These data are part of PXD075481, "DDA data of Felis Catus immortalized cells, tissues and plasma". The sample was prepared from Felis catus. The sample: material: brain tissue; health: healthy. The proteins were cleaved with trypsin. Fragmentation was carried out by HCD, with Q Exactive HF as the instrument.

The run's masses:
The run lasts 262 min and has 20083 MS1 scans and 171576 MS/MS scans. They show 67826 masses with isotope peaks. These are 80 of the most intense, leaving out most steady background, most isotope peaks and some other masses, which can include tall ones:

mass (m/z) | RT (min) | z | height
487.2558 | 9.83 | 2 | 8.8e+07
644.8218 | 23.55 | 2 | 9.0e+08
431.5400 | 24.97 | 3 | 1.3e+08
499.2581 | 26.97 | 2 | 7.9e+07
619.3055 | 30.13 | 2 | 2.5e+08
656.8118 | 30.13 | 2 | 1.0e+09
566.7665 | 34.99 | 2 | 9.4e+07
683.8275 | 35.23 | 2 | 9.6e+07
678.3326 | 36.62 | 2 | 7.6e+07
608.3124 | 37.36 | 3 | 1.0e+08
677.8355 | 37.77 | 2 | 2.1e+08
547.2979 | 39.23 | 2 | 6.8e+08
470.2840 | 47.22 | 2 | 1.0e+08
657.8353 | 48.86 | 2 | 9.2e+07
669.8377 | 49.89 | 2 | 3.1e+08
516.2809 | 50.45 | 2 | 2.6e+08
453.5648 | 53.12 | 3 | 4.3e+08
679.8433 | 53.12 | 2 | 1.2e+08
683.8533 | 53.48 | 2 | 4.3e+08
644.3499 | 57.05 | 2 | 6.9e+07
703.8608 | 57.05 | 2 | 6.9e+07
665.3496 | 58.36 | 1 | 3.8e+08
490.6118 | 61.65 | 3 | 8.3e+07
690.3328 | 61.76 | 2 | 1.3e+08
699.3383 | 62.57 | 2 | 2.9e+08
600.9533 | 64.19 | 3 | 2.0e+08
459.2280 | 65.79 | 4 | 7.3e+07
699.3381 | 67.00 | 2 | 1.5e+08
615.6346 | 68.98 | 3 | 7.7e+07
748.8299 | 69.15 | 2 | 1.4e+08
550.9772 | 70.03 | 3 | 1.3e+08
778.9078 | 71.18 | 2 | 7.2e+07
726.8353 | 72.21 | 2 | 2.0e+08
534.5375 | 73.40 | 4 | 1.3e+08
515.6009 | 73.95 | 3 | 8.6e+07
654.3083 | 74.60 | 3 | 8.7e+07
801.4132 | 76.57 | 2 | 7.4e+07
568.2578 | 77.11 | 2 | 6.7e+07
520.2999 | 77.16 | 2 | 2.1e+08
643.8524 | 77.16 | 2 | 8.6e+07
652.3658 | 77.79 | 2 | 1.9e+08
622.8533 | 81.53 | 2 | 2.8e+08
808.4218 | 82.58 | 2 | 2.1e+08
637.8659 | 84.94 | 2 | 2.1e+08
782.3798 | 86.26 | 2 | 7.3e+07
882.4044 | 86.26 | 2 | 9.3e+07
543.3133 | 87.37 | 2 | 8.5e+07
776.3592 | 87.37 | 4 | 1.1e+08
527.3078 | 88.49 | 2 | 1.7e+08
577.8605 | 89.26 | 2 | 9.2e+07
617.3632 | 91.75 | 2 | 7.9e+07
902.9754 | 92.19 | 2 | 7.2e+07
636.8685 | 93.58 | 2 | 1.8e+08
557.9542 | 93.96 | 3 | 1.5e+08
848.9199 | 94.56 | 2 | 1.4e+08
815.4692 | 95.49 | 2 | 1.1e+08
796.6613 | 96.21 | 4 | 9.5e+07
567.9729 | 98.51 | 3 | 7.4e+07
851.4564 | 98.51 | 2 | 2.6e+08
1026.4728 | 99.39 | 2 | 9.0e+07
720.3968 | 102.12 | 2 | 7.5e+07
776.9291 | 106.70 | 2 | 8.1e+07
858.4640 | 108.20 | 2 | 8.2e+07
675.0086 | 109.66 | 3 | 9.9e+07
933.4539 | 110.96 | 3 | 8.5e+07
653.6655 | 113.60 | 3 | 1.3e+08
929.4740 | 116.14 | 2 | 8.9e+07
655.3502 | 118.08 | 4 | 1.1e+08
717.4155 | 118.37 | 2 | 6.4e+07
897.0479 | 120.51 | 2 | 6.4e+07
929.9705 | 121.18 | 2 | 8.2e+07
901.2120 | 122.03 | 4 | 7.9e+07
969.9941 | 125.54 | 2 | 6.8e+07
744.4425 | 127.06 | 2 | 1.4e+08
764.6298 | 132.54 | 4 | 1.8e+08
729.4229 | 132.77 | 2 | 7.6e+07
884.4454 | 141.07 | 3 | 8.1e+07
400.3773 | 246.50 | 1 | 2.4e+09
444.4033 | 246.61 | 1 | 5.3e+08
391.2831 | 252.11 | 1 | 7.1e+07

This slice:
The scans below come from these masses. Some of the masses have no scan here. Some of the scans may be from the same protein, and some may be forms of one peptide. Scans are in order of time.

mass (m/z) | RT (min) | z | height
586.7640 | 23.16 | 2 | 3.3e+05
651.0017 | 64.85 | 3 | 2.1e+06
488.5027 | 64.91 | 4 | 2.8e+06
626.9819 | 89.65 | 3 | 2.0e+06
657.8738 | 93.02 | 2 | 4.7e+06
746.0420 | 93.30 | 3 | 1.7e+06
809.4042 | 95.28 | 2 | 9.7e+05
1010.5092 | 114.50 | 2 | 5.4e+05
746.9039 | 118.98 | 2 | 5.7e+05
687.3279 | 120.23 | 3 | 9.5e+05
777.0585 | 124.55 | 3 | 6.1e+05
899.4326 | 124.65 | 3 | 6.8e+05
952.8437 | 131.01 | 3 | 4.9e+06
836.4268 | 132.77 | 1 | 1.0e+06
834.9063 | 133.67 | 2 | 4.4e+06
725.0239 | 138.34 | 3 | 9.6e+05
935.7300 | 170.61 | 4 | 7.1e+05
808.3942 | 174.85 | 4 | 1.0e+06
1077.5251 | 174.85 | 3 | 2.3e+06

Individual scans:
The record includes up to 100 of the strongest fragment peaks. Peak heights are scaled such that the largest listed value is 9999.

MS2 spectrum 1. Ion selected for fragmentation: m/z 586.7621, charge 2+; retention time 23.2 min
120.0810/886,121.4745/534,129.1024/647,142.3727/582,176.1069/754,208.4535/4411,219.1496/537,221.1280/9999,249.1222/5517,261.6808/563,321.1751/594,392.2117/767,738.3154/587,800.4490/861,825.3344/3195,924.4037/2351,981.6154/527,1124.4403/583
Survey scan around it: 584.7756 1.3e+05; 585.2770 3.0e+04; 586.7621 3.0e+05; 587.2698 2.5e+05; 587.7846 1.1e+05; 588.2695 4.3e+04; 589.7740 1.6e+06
Top hit: TFVSGACDASSK
ID confidence: 0.90
Protein: G protein subunit beta 4 (GNB4, A0ABI7Z5G8)
Peak assignments:
a2	221.1280
b2	249.1222
y9	825.3344
y10	924.4037
Imm-F	120.0810
y4	392.2117
y1-H2O	129.1024
y3	321.1751

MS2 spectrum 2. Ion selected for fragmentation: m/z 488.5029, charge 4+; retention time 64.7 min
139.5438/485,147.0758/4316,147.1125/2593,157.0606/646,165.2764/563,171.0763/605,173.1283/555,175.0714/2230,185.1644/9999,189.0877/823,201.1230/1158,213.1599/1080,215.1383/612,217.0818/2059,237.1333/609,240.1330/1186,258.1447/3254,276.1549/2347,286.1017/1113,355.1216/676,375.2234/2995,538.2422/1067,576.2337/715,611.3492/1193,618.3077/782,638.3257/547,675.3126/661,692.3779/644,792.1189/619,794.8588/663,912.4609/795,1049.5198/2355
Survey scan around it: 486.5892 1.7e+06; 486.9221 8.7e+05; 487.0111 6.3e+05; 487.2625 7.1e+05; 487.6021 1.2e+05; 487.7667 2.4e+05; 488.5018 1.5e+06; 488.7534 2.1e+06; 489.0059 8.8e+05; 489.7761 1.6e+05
Top hit: VLSSSEISVHWDHVVEK
ID confidence: 0.99
Protein: Contactin-1 (CNTN1, A0ABI7YJX7)
Peak assignments:
a2	185.1644
internal-SS-CO	147.0758
y2-H2O	258.1447
y3	375.2234
y1	147.1125
y8	1049.5198
y2	276.1549
internal-SS	175.0714
internal-SE	217.0818
y5	611.3492
internal-LS	201.1230
b2	213.1599
internal-VHWD	538.2422
internal-SE-CO	189.0877
y7	912.4609
y10(2+)	618.3077
internal-HWDH	576.2337
internal-SS-H2O	157.0606
internal-VH	237.1333
internal-LS-CO	173.1283

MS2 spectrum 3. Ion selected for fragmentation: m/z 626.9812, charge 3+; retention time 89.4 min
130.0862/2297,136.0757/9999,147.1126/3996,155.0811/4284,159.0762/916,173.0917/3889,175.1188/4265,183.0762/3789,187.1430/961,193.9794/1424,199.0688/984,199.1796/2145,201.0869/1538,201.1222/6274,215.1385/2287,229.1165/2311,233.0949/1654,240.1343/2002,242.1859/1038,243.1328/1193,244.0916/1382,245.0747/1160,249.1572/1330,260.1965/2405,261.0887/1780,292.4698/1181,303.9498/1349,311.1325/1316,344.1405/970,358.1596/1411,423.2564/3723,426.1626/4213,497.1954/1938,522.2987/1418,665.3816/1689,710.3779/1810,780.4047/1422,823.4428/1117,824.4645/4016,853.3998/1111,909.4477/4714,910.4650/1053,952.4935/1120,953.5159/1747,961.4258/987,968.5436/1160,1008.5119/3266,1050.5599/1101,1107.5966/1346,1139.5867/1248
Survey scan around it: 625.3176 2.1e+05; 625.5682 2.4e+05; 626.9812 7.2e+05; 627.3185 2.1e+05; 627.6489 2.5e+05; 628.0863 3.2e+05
Top hit: EAQDAEKVVEDIEYLK
ID confidence: 0.99
Protein: NADH dehydrogenase [ubiquinone] 1 alpha subcomplex subunit 10, mitochondrial (NDUFA10, A0ABI7X5N5)
Peak assignments:
Imm-Y	136.0757
internal-VE-CO	201.1222
y7	909.4477
b4-H2O	426.1626
y1	147.1126
a2	173.0917
b2-H2O	183.0762
y3	423.2564
y8	1008.5119
y2	260.1965
internal-VE	229.1165
y1-NH3	130.0862
internal-IE-CO	215.1385
b5-H2O	497.1954
y5	665.3816
b2	201.0869
y6	780.4047
internal-EDI	358.1596
internal-QD	244.0916
y9	1107.5966
b3-H2O	311.1325
internal-IE	243.1328
internal-ED	245.0747
b8-H2O	853.3998
y2-H2O	242.1859
internal-VED	344.1405

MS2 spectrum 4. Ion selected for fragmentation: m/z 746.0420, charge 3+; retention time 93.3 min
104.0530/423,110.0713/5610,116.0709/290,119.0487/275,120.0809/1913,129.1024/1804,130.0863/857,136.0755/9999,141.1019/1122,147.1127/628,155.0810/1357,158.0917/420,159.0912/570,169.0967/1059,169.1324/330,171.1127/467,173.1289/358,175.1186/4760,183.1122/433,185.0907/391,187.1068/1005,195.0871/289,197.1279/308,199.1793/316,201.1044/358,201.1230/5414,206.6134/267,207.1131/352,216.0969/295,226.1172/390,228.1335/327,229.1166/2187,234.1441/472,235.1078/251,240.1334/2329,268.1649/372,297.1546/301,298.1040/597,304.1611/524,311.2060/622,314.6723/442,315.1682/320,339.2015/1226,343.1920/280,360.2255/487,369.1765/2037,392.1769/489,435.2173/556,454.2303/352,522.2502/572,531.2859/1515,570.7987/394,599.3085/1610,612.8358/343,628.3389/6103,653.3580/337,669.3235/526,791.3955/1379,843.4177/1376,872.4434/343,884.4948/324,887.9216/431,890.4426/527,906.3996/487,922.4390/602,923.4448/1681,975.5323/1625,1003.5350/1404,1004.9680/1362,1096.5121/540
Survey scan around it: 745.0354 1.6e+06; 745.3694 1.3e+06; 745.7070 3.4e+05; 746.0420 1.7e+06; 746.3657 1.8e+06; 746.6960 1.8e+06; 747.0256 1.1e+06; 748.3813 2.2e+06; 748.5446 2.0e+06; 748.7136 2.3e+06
Top hit: WRYPSLSLHGIEGAFSGSGSK
ID confidence: 0.99
Protein: Cytosolic non-specific dipeptidase (CNDP2, A0ABI7X4T6)
Peak assignments:
Imm-Y	136.0755
Imm-H	110.0713
Imm-F	120.0809
y1-H2O	129.1024
a8	975.5323
b10(2+)	599.3085
b8	1003.5350
y1-NH3	130.0863
y1	147.1127
y6	522.2502
Imm-W	159.0912
y5	435.2173
y12	1096.5121
b7	890.4426
y7	669.3235
y2	234.1441
b9(2+)	570.7987
b7-H2O	872.4434
b2	343.1920

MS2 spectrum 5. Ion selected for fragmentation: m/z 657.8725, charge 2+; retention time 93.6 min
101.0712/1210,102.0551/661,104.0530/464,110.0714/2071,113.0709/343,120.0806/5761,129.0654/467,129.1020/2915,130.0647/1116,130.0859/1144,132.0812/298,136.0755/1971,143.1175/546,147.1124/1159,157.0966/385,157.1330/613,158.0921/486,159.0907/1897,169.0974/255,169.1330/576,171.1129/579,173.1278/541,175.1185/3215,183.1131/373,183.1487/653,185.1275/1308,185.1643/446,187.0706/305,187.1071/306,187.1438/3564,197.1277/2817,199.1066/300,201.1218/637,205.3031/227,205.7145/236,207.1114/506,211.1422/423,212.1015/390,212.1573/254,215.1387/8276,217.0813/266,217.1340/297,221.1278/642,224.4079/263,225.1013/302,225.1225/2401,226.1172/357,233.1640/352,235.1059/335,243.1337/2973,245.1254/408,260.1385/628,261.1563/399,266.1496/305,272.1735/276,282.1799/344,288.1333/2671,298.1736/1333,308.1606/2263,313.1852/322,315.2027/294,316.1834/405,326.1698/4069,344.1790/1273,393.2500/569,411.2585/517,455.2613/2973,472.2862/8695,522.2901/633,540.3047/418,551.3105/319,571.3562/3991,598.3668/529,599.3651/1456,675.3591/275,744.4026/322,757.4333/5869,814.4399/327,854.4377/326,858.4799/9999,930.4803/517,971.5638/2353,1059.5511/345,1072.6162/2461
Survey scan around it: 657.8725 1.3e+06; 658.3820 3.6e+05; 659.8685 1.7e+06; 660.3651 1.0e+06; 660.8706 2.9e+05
Top hit: ELTITWVPLSR
ID confidence: 0.99
Protein: Contactin-1 (CNTN1, A0ABI7YJX7)
Peak assignments:
y7	858.4799
y4	472.2862
a2	215.1387
y6	757.4333
b3-H2O	326.1698
y5	571.3562
y1	175.1185
b2	243.1337
y4-NH3	455.2613
internal-VP	197.1277
internal-TW	288.1333
y9	1072.6162
b2-H2O	225.1225
y8	971.5638
Imm-W	159.0907
internal-PLS	298.1736
b3	344.1790
a1	102.0551
internal-PL-CO	183.1487
internal-LS	201.1218
internal-TW-CO	260.1385
internal-VP-CO	169.1330
internal-LS-CO	173.1278
y1-NH3	158.0921
internal-PL	211.1422
b5-H2O	540.3047
y2-NH3	245.1254
a3	316.1834
internal-LS-H2O	183.1131

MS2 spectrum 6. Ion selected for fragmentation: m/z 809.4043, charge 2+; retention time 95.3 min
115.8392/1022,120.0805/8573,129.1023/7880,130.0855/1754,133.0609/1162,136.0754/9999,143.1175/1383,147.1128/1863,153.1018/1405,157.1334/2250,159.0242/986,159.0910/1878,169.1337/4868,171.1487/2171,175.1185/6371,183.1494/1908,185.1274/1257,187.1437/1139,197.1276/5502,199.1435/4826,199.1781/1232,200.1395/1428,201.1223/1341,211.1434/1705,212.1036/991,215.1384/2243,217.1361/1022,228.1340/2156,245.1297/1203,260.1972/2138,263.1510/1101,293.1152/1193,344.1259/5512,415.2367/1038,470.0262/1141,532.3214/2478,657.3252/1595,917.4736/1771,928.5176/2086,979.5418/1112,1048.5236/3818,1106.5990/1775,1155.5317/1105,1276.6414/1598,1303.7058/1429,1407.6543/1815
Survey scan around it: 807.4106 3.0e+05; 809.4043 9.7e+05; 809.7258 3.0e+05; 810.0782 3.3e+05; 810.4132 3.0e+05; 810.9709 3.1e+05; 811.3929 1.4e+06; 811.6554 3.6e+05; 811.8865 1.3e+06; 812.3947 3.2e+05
Top hit: IPMDIMEQQPFLR
ID confidence: 0.99
Protein: Anion exchange protein (SLC4A4, A0ABI7XV37)
Peak assignments:
Imm-F	120.0805
y1	175.1185
internal-PMD	344.1259
y8	1048.5236
y4	532.3214
a2	183.1494
y11	1407.6543
y7	917.4736
b2	211.1434
y10	1276.6414

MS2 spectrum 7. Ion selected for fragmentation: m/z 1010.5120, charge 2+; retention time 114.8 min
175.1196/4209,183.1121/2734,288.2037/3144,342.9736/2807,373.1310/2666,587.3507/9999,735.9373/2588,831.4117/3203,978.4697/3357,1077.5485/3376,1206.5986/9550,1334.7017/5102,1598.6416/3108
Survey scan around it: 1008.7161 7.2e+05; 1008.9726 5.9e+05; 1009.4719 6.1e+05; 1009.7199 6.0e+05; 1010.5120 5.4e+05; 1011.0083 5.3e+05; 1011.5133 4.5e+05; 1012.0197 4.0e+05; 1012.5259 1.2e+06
Top hit: VTQDELKEVFEDAVEIR
ID confidence: 0.99
Protein: Nucleolin (NCL, A0ABI7ZIZ4)
Peak assignments:
y5	587.3507
y10	1206.5986
y11	1334.7017
y1	175.1196
y9	1077.5485
y8	978.4697
y7	831.4117
y2	288.2037
b2-H2O	183.1121

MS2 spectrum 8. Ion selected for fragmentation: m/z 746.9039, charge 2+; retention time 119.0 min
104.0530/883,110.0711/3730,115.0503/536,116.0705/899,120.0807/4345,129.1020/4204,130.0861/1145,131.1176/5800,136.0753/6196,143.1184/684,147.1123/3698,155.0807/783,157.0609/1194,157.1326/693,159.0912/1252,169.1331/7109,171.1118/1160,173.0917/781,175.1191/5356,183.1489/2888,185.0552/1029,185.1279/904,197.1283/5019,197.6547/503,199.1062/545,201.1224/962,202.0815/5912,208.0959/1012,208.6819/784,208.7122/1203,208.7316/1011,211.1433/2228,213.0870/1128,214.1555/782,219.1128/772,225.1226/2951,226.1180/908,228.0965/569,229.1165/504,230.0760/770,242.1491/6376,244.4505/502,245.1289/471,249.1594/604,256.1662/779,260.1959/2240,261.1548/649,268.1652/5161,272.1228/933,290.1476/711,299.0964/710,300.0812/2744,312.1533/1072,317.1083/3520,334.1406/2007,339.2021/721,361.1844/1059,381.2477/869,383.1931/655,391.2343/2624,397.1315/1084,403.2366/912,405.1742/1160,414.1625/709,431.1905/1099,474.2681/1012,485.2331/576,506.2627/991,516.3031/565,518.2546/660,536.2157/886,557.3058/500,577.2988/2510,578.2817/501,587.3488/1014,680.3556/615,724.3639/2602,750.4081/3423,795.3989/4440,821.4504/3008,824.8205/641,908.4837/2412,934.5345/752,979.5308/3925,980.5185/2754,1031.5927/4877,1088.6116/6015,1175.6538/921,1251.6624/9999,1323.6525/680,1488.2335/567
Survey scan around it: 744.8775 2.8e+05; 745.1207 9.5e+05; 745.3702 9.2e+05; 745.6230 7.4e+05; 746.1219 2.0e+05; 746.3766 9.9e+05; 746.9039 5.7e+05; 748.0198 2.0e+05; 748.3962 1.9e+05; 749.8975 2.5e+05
Top hit: LQYGPLAYILGER
ID confidence: 0.99
Protein: NADH dehydrogenase [ubiquinone] 1 alpha subcomplex subunit 10, mitochondrial (NDUFA10, A0ABI7X5N5)
Peak assignments:
y11	1251.6624
b2	242.1491
Imm-Y	136.0753
y10	1088.6116
y1	175.1191
internal-GPL	268.1652
y9	1031.5927
y6	750.4081
y7	821.4504
b2-NH3	225.1226
y3	361.1844
y5	587.3488
y4	474.2681
a2	214.1555
y8	934.5345
internal-GPLA	339.2021
y9(2+)	516.3031

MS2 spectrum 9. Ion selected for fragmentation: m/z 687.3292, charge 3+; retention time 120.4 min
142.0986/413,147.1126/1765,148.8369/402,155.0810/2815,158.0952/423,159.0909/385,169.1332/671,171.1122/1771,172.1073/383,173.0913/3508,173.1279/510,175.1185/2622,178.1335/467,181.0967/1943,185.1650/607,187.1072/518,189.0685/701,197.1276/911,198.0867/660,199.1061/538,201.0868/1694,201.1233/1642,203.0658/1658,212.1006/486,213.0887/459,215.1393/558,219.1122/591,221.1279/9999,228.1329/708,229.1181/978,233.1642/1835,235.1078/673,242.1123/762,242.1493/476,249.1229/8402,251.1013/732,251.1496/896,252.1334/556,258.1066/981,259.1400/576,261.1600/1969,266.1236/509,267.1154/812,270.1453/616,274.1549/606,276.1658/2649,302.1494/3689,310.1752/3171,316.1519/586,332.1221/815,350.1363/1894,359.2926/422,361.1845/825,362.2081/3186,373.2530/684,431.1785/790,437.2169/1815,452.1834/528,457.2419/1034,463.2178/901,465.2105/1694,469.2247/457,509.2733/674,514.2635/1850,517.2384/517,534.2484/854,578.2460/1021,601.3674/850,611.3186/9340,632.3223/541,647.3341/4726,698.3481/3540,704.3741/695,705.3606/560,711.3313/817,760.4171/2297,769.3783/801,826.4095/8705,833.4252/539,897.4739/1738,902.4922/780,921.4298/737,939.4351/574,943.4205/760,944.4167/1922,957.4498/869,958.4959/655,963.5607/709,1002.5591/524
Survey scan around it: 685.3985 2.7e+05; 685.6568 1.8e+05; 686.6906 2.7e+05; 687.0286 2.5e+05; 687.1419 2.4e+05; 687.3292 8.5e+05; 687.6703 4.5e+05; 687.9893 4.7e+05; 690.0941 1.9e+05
Top hit: TFIFSDLDYMGASPGFYK picked at isotope +1
ID confidence: 0.99
Protein: Tryptophan--tRNA ligase, cytoplasmic (WARS1, A0ABI7XNA1)
Peak assignments:
a2	221.1279
y5	611.3186
y8	826.4095
b2	249.1229
internal-PGF	302.1494
y6	698.3481
b3	362.2081
y2	310.1752
internal-PG	155.0810
internal-FI	261.1600
internal-FSD	350.1363
y4	514.2635
internal-FI-CO	233.1642
y1	147.1126
internal-PGFY	465.2105
internal-SD	203.0658
internal-DL-CO	201.1233
y3	457.2419
internal-DL	229.1181
internal-IFSD	463.2178
y9	957.4498
b6	711.3313
internal-FSD-H2O	332.1221
y7	769.3783
internal-SDLD	431.1785
internal-SPG	242.1123
b8-H2O	921.4298
internal-MG	189.0685
b4	509.2733
internal-FS	235.1078
internal-SDL	316.1519
b8	939.4351

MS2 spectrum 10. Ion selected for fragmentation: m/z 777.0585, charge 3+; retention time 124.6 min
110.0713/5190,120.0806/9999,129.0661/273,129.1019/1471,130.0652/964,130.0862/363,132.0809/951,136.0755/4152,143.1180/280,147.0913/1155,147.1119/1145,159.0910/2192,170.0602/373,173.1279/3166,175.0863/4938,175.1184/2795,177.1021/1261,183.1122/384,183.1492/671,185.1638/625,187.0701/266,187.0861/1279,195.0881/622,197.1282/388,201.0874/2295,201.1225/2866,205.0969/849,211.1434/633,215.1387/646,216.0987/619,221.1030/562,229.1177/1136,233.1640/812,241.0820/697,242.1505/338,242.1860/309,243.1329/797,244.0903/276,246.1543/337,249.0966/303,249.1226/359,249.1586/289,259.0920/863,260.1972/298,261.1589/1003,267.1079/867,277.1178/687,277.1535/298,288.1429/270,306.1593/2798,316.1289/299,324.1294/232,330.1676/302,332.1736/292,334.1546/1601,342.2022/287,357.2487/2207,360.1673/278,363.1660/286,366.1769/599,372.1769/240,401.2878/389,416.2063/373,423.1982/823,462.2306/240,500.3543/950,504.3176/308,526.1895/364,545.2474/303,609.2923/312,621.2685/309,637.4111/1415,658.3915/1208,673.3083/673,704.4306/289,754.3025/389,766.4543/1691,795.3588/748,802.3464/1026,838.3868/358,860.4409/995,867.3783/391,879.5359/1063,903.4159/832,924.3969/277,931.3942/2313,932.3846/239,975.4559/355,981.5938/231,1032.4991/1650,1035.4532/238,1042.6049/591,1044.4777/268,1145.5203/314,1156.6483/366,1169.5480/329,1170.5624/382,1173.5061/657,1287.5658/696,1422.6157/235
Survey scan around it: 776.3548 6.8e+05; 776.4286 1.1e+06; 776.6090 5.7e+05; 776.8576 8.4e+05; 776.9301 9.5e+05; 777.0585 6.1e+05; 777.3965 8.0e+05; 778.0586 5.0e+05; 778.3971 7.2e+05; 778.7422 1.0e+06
Top hit: RMQEQEELENYIEHVLLR
ID confidence: 0.99
Protein: VGF nerve growth factor inducible (VGF, A0ABI7W9E0)
Peak assignments:
Imm-H	110.0713
Imm-Y	136.0755
y1	175.1184
b7	931.3942
y6	766.4543
y5	637.4111
y7	879.5359
b6	802.3464
y4	500.3543
b10	1287.5658
b5	673.3083
b9	1173.5061
internal-EHV	366.1769
y8	1042.6049
y3	401.2878
b3	416.2063
y9	1156.6483
a9	1145.5203
b4	545.2474
b8	1044.4777
internal-EEL	372.1769

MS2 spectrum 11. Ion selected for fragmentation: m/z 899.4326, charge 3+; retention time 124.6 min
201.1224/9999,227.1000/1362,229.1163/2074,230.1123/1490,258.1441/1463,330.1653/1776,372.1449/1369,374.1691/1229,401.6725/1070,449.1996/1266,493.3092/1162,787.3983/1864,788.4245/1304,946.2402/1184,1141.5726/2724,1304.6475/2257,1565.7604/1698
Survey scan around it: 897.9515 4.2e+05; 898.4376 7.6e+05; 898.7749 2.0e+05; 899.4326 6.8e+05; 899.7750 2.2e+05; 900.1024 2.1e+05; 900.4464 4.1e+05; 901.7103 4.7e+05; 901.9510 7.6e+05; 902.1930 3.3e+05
Top hit: DITGAVSNPEFFNYGVEAYEAFKK
ID confidence: 0.90
Protein: N-ribosyldihydronicotinamide:quinone dehydrogenase 2 (NQO2, A0ABI7XSZ0)
Peak assignments:
a2	201.1224
y10	1141.5726
y11	1304.6475
b2	229.1163
b3	330.1653
y13	1565.7604
internal-TGA	230.1123
internal-AVS	258.1441
internal-PE	227.1000
internal-YGVE	449.1996
internal-PEF	374.1691
y4	493.3092

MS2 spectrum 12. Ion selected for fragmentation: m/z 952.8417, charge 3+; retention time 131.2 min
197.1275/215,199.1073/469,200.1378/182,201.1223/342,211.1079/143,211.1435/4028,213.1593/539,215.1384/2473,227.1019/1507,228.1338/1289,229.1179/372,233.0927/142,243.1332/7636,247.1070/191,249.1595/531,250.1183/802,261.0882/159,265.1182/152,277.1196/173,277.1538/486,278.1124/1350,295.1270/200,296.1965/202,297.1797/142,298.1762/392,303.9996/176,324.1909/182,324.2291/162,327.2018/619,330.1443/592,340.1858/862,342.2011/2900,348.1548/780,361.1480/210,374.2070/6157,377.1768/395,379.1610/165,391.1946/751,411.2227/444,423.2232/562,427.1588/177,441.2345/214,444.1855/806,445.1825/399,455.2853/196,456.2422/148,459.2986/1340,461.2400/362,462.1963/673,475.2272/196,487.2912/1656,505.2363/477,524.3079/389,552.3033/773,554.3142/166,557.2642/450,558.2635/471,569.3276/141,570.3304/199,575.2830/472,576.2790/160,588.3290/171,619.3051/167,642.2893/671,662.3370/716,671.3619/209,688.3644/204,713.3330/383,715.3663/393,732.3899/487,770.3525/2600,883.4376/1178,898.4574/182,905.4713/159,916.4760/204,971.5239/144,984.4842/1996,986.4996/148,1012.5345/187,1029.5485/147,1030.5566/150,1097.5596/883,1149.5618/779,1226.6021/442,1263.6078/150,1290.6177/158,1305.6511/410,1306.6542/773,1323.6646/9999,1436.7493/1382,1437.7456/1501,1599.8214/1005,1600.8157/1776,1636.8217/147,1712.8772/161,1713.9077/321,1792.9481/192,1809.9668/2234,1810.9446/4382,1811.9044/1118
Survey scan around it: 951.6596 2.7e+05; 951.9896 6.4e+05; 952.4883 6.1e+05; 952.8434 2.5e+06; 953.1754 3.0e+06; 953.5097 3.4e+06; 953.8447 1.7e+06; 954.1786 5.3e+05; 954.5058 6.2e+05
Top hit: LEVLNYTTIPIYLPEITIGAHQSDR
ID confidence: 0.99
Protein: NADH dehydrogenase [ubiquinone] 1 alpha subcomplex subunit 10, mitochondrial (NDUFA10, A0ABI7X5N5)
Peak assignments:
y12	1323.6646
b2	243.1332
internal-PIY	374.2070
internal-IP	211.1435
b3	342.2011
y7	770.3525
a2	215.1384
y16	1809.9668
y9	984.4842
y14 13C	1600.8157
internal-IPIY	487.2912
internal-PE	227.1019
y13 13C	1437.7456
y13	1436.7493
internal-NY	278.1124
internal-LN	228.1338
y8	883.4376
y14	1599.8214
y10	1097.5596
internal-LPE	340.1858
internal-NY-CO	250.1183
y12-NH3	1306.6542
b5-NH3	552.3033
internal-LNY	391.1946
y12(2+)	662.3370
y5	642.2893
internal-VLN	327.2018
internal-VL	213.1593
internal-IY-CO	249.1595
b6	732.3899
internal-IY	277.1538
y4	505.2363
internal-PE-CO	199.1073
y11	1226.6021
y12-H2O	1305.6511
y3	377.1768
b6-NH3	715.3663
y6	713.3330
internal-EV	229.1179
internal-EV-CO	201.1223
internal-PEIT	441.2345
internal-NYT-H2O	361.1480
b8-H2O	916.4760
b4	455.2853
internal-YT-H2O	247.1070
y18(2+)	1012.5345
internal-LN-CO	200.1378
b3-H2O	324.1909
internal-PEITI	554.3142
internal-NYT	379.1610
internal-IPI	324.2291
y15	1712.8772
y16(2+)	905.4713
internal-YT	265.1182
b9-NH3	1030.5566
internal-EVLN	456.2422
b9-H2O	1029.5485
internal-EV-H2O	211.1079
b5	569.3276

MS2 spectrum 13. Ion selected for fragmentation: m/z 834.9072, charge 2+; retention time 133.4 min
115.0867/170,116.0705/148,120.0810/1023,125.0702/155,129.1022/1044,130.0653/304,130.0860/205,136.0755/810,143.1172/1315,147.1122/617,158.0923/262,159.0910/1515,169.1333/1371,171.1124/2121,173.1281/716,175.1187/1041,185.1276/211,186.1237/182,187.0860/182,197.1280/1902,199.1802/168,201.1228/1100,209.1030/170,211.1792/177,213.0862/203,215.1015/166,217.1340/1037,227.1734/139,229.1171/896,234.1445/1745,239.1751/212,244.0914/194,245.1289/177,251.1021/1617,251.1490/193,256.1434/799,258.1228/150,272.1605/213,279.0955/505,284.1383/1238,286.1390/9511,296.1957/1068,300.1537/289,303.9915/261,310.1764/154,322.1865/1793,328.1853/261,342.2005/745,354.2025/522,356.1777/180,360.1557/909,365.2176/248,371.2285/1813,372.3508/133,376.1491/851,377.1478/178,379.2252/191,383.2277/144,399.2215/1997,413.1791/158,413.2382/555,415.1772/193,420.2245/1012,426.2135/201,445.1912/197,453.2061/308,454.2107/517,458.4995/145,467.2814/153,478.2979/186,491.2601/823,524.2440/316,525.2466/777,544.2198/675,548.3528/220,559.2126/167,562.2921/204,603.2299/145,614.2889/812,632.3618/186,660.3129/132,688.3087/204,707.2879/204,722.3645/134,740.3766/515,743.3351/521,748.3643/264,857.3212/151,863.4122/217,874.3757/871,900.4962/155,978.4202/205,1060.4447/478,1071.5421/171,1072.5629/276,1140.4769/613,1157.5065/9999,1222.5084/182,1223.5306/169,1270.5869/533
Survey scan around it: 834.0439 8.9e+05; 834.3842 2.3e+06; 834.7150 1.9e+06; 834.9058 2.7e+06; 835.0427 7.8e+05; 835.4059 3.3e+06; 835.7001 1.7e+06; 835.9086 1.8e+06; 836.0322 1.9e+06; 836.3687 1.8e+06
Top hit: AVDLIPWMEYEFR
ID confidence: 0.99
Protein: Contactin-1 (CNTN1, A0ABI7YJX7)
Peak assignments:
y8	1157.5065
b3	286.1390
b2	171.1124
b4	399.2215
a4	371.2285
y2	322.1865
Imm-W	159.0910
a2	143.1172
internal-PW	284.1383
internal-DL-CO	201.1228
y1	175.1187
Imm-F	120.0810
internal-DL	229.1171
y6	874.3757
y4	614.2889
Imm-Y	136.0755
internal-PW-CO	256.1434
internal-DLI	342.2005
internal-PWME	544.2198
y8-NH3	1140.4769
y9	1270.5869
y5	743.3351
y7	1060.4447
y1-NH3	158.0923
internal-VDL	328.1853
internal-PWMEY	707.2879
internal-PWM	415.1772
internal-LI-CO	199.1802
internal-VD	215.1015
internal-LI	227.1734

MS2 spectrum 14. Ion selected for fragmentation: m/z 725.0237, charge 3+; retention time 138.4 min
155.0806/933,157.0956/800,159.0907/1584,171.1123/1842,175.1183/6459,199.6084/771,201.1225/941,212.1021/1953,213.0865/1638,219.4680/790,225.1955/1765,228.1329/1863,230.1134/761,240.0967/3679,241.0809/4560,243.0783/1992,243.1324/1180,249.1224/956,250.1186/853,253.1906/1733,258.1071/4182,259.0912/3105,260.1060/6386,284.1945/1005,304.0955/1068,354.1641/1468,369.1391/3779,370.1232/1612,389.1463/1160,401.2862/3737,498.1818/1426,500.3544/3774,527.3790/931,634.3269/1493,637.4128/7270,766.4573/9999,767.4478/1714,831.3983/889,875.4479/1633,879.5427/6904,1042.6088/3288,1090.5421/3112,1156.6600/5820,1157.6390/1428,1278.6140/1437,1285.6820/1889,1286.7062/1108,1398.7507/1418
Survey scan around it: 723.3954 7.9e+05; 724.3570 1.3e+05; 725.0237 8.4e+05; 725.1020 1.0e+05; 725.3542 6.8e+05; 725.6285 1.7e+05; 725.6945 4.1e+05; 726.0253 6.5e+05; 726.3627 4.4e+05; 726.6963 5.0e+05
Compared with scan 10, this peptide measures about 156.10 Da lighter. Recurring here: that scan's y1, y3, y4, y5, y6, y7, y8 and y9. Shifted by that mass: that scan's b3 to 260.1060 (b2 here), b4 to 389.1463 (b3 here).
Top hit: MQEQEELENYIEHVLLR
ID confidence: 0.99
Protein: VGF nerve growth factor inducible (VGF, A0ABI7W9E0)
Peak assignments:
y6	766.4573
y5	637.4128
y7	879.5427
y1	175.1183
b2	260.1060
y9	1156.6600
internal-EE-H2O	241.0809
internal-QE	258.1071
y4	500.3544
y3	401.2862
internal-QE-H2O	240.0967
y8	1042.6088
internal-EE	259.0912
b2-NH3	243.0783
y10	1285.6820
y11	1398.7507
internal-EL	243.1324
b3	389.1463
internal-QE-CO	230.1134

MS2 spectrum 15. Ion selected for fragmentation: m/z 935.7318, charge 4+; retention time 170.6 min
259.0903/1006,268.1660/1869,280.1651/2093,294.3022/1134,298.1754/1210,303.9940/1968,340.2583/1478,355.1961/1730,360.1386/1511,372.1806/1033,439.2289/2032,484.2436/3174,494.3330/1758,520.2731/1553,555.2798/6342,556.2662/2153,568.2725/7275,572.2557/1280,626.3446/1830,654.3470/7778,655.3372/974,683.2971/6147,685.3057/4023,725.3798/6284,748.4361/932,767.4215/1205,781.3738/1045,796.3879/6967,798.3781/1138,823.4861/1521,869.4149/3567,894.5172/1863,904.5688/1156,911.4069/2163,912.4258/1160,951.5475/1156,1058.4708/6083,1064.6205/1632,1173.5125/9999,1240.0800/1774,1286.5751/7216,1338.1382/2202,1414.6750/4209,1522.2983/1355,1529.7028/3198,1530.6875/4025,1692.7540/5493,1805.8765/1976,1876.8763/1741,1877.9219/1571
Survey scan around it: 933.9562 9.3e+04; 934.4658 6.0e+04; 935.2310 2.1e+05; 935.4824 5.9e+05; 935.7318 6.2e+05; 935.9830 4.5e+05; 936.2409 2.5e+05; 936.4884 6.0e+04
Top hit: ILIPGISEAVAPVTEEELALYDKIDFDLDEYTR picked at isotope +2
ID confidence: 0.99
Protein: Cytosolic non-specific dipeptidase (CNDP2, A0ABI7X4T6)
Peak assignments:
y9	1173.5125
y4	568.2725
y10	1286.5751
y6	796.3879
y5	683.2971
y8	1058.4708
y13	1692.7540
y11	1414.6750
y12	1529.7028
y7	911.4069
internal-PVT-H2O	280.1651
y3	439.2289
y14	1805.8765
internal-IPG	268.1660
b9	894.5172
b5	494.3330
y15	1876.8763
internal-PGIS	355.1961
b11	1064.6205
internal-LYDK	520.2731
b8	823.4861
internal-TEE	360.1386
b3	340.2583
internal-PVT	298.1754
internal-EE	259.0903

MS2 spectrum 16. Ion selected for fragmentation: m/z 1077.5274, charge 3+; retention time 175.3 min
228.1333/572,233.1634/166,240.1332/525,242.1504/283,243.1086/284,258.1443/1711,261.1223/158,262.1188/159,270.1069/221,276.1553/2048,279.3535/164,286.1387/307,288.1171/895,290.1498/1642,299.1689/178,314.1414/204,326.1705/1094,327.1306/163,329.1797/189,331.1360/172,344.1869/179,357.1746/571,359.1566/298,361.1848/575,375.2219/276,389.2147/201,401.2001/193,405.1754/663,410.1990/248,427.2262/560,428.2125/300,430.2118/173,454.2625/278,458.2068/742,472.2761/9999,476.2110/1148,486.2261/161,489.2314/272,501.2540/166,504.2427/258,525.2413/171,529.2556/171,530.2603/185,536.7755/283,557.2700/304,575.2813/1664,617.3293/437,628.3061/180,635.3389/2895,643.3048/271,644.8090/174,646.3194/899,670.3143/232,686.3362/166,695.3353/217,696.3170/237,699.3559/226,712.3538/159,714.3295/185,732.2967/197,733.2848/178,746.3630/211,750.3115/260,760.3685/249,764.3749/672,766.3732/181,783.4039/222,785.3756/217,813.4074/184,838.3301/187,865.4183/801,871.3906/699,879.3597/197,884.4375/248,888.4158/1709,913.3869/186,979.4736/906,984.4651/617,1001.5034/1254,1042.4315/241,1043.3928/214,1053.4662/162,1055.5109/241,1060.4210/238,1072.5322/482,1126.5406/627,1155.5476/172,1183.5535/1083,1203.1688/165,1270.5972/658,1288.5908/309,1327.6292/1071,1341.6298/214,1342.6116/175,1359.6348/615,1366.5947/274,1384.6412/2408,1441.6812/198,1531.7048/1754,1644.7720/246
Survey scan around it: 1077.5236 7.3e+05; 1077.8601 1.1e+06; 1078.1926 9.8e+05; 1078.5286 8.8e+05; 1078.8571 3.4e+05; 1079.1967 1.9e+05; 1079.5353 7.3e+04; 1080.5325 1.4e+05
Top hit: AFAADVANQLATDAVQIFGGSGFNTEYPVEK
ID confidence: 0.99
Protein: Medium-chain specific acyl-CoA dehydrogenase, mitochondrial (ALDH1A3, A0ABI7Y1A1)
Peak assignments:
y4	472.2761
y5	635.3389
y13	1384.6412
y2	276.1553
y14	1531.7048
y2-H2O	258.1443
b9	888.4158
b6	575.2813
b3	290.1498
b10	1001.5034
b5	476.2110
internal-PVE	326.1705
y10	1183.5535
y12	1327.6292
y8	979.4736
b7	646.3194
internal-ATD	288.1171
y7	865.4183
b5-H2O	458.2068
b9-NH3	871.3906
y6	764.3749
internal-FAAD	405.1754
y11	1270.5972
y9	1126.5406
b10-NH3	984.4651
b14	1359.6348
b4	361.1848
internal-VQ	228.1333
internal-AADV	357.1746
internal-ANQL	427.2262
b11	1072.5322
y5-H2O	617.3293
internal-ADV	286.1387
b6-H2O	557.2700
internal-ATDA	359.1566
internal-NQ	243.1086
internal-QL	242.1504
y4-H2O	454.2625
y3	375.2219
internal-EYPV	489.2314
b8	760.3685
y15	1644.7720
b11-NH3	1055.5109
internal-ATD-H2O	270.1069
b14-H2O	1341.6298
y6-H2O	746.3630
internal-QIF	389.2147
b15-NH3	1441.6812
internal-LATD	401.2001
b7-H2O	628.3061
internal-AVQ	299.1689
b14-NH3	1342.6116
internal-FN	262.1188
internal-YP	261.1223

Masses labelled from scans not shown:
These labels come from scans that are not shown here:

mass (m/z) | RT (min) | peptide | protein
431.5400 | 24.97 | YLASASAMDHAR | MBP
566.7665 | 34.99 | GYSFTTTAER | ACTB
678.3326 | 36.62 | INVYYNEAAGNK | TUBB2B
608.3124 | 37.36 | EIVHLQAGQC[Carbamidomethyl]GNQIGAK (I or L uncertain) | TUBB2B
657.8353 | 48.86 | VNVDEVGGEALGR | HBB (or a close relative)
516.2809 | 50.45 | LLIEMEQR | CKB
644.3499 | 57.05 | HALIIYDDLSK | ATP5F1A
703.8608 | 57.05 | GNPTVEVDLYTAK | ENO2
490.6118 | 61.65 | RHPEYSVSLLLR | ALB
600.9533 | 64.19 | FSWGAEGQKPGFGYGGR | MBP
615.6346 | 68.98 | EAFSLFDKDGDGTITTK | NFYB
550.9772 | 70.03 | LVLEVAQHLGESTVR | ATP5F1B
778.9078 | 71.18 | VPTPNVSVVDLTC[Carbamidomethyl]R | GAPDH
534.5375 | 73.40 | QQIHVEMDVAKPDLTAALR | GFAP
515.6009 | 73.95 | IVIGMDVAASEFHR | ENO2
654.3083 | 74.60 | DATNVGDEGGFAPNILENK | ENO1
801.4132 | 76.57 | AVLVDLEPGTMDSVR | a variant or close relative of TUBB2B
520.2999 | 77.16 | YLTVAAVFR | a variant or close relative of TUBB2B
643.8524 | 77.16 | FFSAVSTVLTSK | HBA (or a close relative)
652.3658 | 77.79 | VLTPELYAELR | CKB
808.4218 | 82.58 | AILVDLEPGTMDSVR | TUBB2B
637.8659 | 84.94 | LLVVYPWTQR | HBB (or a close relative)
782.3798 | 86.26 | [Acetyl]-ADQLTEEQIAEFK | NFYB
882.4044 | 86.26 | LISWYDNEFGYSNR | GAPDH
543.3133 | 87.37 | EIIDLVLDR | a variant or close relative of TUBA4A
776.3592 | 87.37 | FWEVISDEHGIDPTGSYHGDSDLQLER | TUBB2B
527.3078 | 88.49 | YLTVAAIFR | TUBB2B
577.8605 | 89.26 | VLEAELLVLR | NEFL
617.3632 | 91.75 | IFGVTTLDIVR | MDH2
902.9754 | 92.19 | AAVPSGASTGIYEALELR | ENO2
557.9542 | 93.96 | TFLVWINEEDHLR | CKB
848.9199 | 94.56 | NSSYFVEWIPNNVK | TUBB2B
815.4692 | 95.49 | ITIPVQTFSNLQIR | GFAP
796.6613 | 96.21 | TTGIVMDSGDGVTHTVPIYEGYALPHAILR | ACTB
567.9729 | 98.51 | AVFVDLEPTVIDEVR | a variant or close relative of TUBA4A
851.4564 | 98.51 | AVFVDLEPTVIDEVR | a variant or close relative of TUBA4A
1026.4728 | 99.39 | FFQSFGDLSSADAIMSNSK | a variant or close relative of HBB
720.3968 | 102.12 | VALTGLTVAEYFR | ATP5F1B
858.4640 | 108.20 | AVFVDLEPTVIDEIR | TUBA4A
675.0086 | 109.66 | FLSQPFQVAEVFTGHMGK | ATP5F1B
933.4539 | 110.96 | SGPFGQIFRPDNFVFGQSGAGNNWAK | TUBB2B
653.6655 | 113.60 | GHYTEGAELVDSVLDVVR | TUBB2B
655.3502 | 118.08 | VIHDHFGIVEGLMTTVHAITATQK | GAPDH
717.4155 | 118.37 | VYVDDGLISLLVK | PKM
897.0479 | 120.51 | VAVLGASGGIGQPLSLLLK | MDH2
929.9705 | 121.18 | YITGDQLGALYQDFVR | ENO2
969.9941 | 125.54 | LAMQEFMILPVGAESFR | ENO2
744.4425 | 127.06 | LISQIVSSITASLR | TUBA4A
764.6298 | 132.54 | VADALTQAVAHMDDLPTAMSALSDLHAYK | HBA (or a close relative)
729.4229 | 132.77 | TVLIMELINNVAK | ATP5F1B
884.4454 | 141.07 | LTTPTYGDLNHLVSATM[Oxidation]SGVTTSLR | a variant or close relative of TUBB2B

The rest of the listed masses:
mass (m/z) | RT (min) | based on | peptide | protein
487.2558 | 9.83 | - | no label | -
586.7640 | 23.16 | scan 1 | TFVSGACDASSK | GNB4
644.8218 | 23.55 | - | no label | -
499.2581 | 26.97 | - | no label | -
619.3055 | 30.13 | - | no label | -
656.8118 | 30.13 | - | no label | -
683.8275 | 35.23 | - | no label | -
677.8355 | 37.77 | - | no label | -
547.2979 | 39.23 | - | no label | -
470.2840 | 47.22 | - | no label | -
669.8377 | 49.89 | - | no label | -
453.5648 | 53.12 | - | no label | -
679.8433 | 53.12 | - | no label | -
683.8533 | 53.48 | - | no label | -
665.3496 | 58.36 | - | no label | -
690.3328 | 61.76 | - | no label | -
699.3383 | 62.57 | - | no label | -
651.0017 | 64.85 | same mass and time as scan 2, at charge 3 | VLSSSEISVHWDHVVEK | CNTN1
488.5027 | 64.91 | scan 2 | VLSSSEISVHWDHVVEK | CNTN1
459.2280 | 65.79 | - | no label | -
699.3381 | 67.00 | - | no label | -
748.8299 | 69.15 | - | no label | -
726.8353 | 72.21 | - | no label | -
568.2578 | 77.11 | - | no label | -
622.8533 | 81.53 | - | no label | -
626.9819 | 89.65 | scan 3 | EAQDAEKVVEDIEYLK | NDUFA10
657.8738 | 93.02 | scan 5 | ELTITWVPLSR | CNTN1
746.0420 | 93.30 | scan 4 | WRYPSLSLHGIEGAFSGSGSK | CNDP2
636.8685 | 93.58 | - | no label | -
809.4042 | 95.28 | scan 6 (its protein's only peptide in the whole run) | IPMDIMEQQPFLR | SLC4A4 (rests on one peptide)
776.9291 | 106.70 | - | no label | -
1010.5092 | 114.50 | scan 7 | VTQDELKEVFEDAVEIR | NCL
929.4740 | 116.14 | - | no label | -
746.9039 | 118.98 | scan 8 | LQYGPLAYILGER | NDUFA10
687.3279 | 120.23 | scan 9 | TFIFSDLDYMGASPGFYK picked at isotope +1 | WARS1
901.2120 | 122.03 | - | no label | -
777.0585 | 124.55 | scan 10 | RMQEQEELENYIEHVLLR | VGF
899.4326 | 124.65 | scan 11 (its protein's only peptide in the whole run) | DITGAVSNPEFFNYGVEAYEAFKK | NQO2 (rests on one peptide)
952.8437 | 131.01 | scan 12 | LEVLNYTTIPIYLPEITIGAHQSDR | NDUFA10
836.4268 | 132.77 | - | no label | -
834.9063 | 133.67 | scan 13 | AVDLIPWMEYEFR | CNTN1
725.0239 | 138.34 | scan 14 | MQEQEELENYIEHVLLR | VGF
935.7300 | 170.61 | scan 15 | ILIPGISEAVAPVTEEELALYDKIDFDLDEYTR picked at isotope +2 | CNDP2
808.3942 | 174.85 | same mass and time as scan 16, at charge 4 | AFAADVANQLATDAVQIFGGSGFNTEYPVEK | ALDH1A3
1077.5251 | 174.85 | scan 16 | AFAADVANQLATDAVQIFGGSGFNTEYPVEK | ALDH1A3
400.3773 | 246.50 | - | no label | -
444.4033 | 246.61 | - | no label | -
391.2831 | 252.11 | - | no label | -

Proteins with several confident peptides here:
- Scans 2, 5 and 13: 3 peptides of Contactin-1 (CNTN1, A0ABI7YJX7). These scans cover residues 668-680, 722-732 and 819-835 of its 1018 residues.
- Scans 3, 8 and 12: 3 peptides of NADH dehydrogenase [ubiquinone] 1 alpha subcomplex subunit 10, mitochondrial (NDUFA10, A0ABI7X5N5). These scans cover residues 36-48, 262-277 and 402-426 of its 455 residues.
- Scans 4 and 15: 2 peptides of Cytosolic non-specific dipeptidase (CNDP2, A0ABI7X4T6). These scans cover residues 257-289 and 309-329 of its 475 residues.
- Scans 10 and 14: 2 peptides of VGF nerve growth factor inducible (VGF, A0ABI7W9E0). These scans cover residues 599-616 of its 618 residues.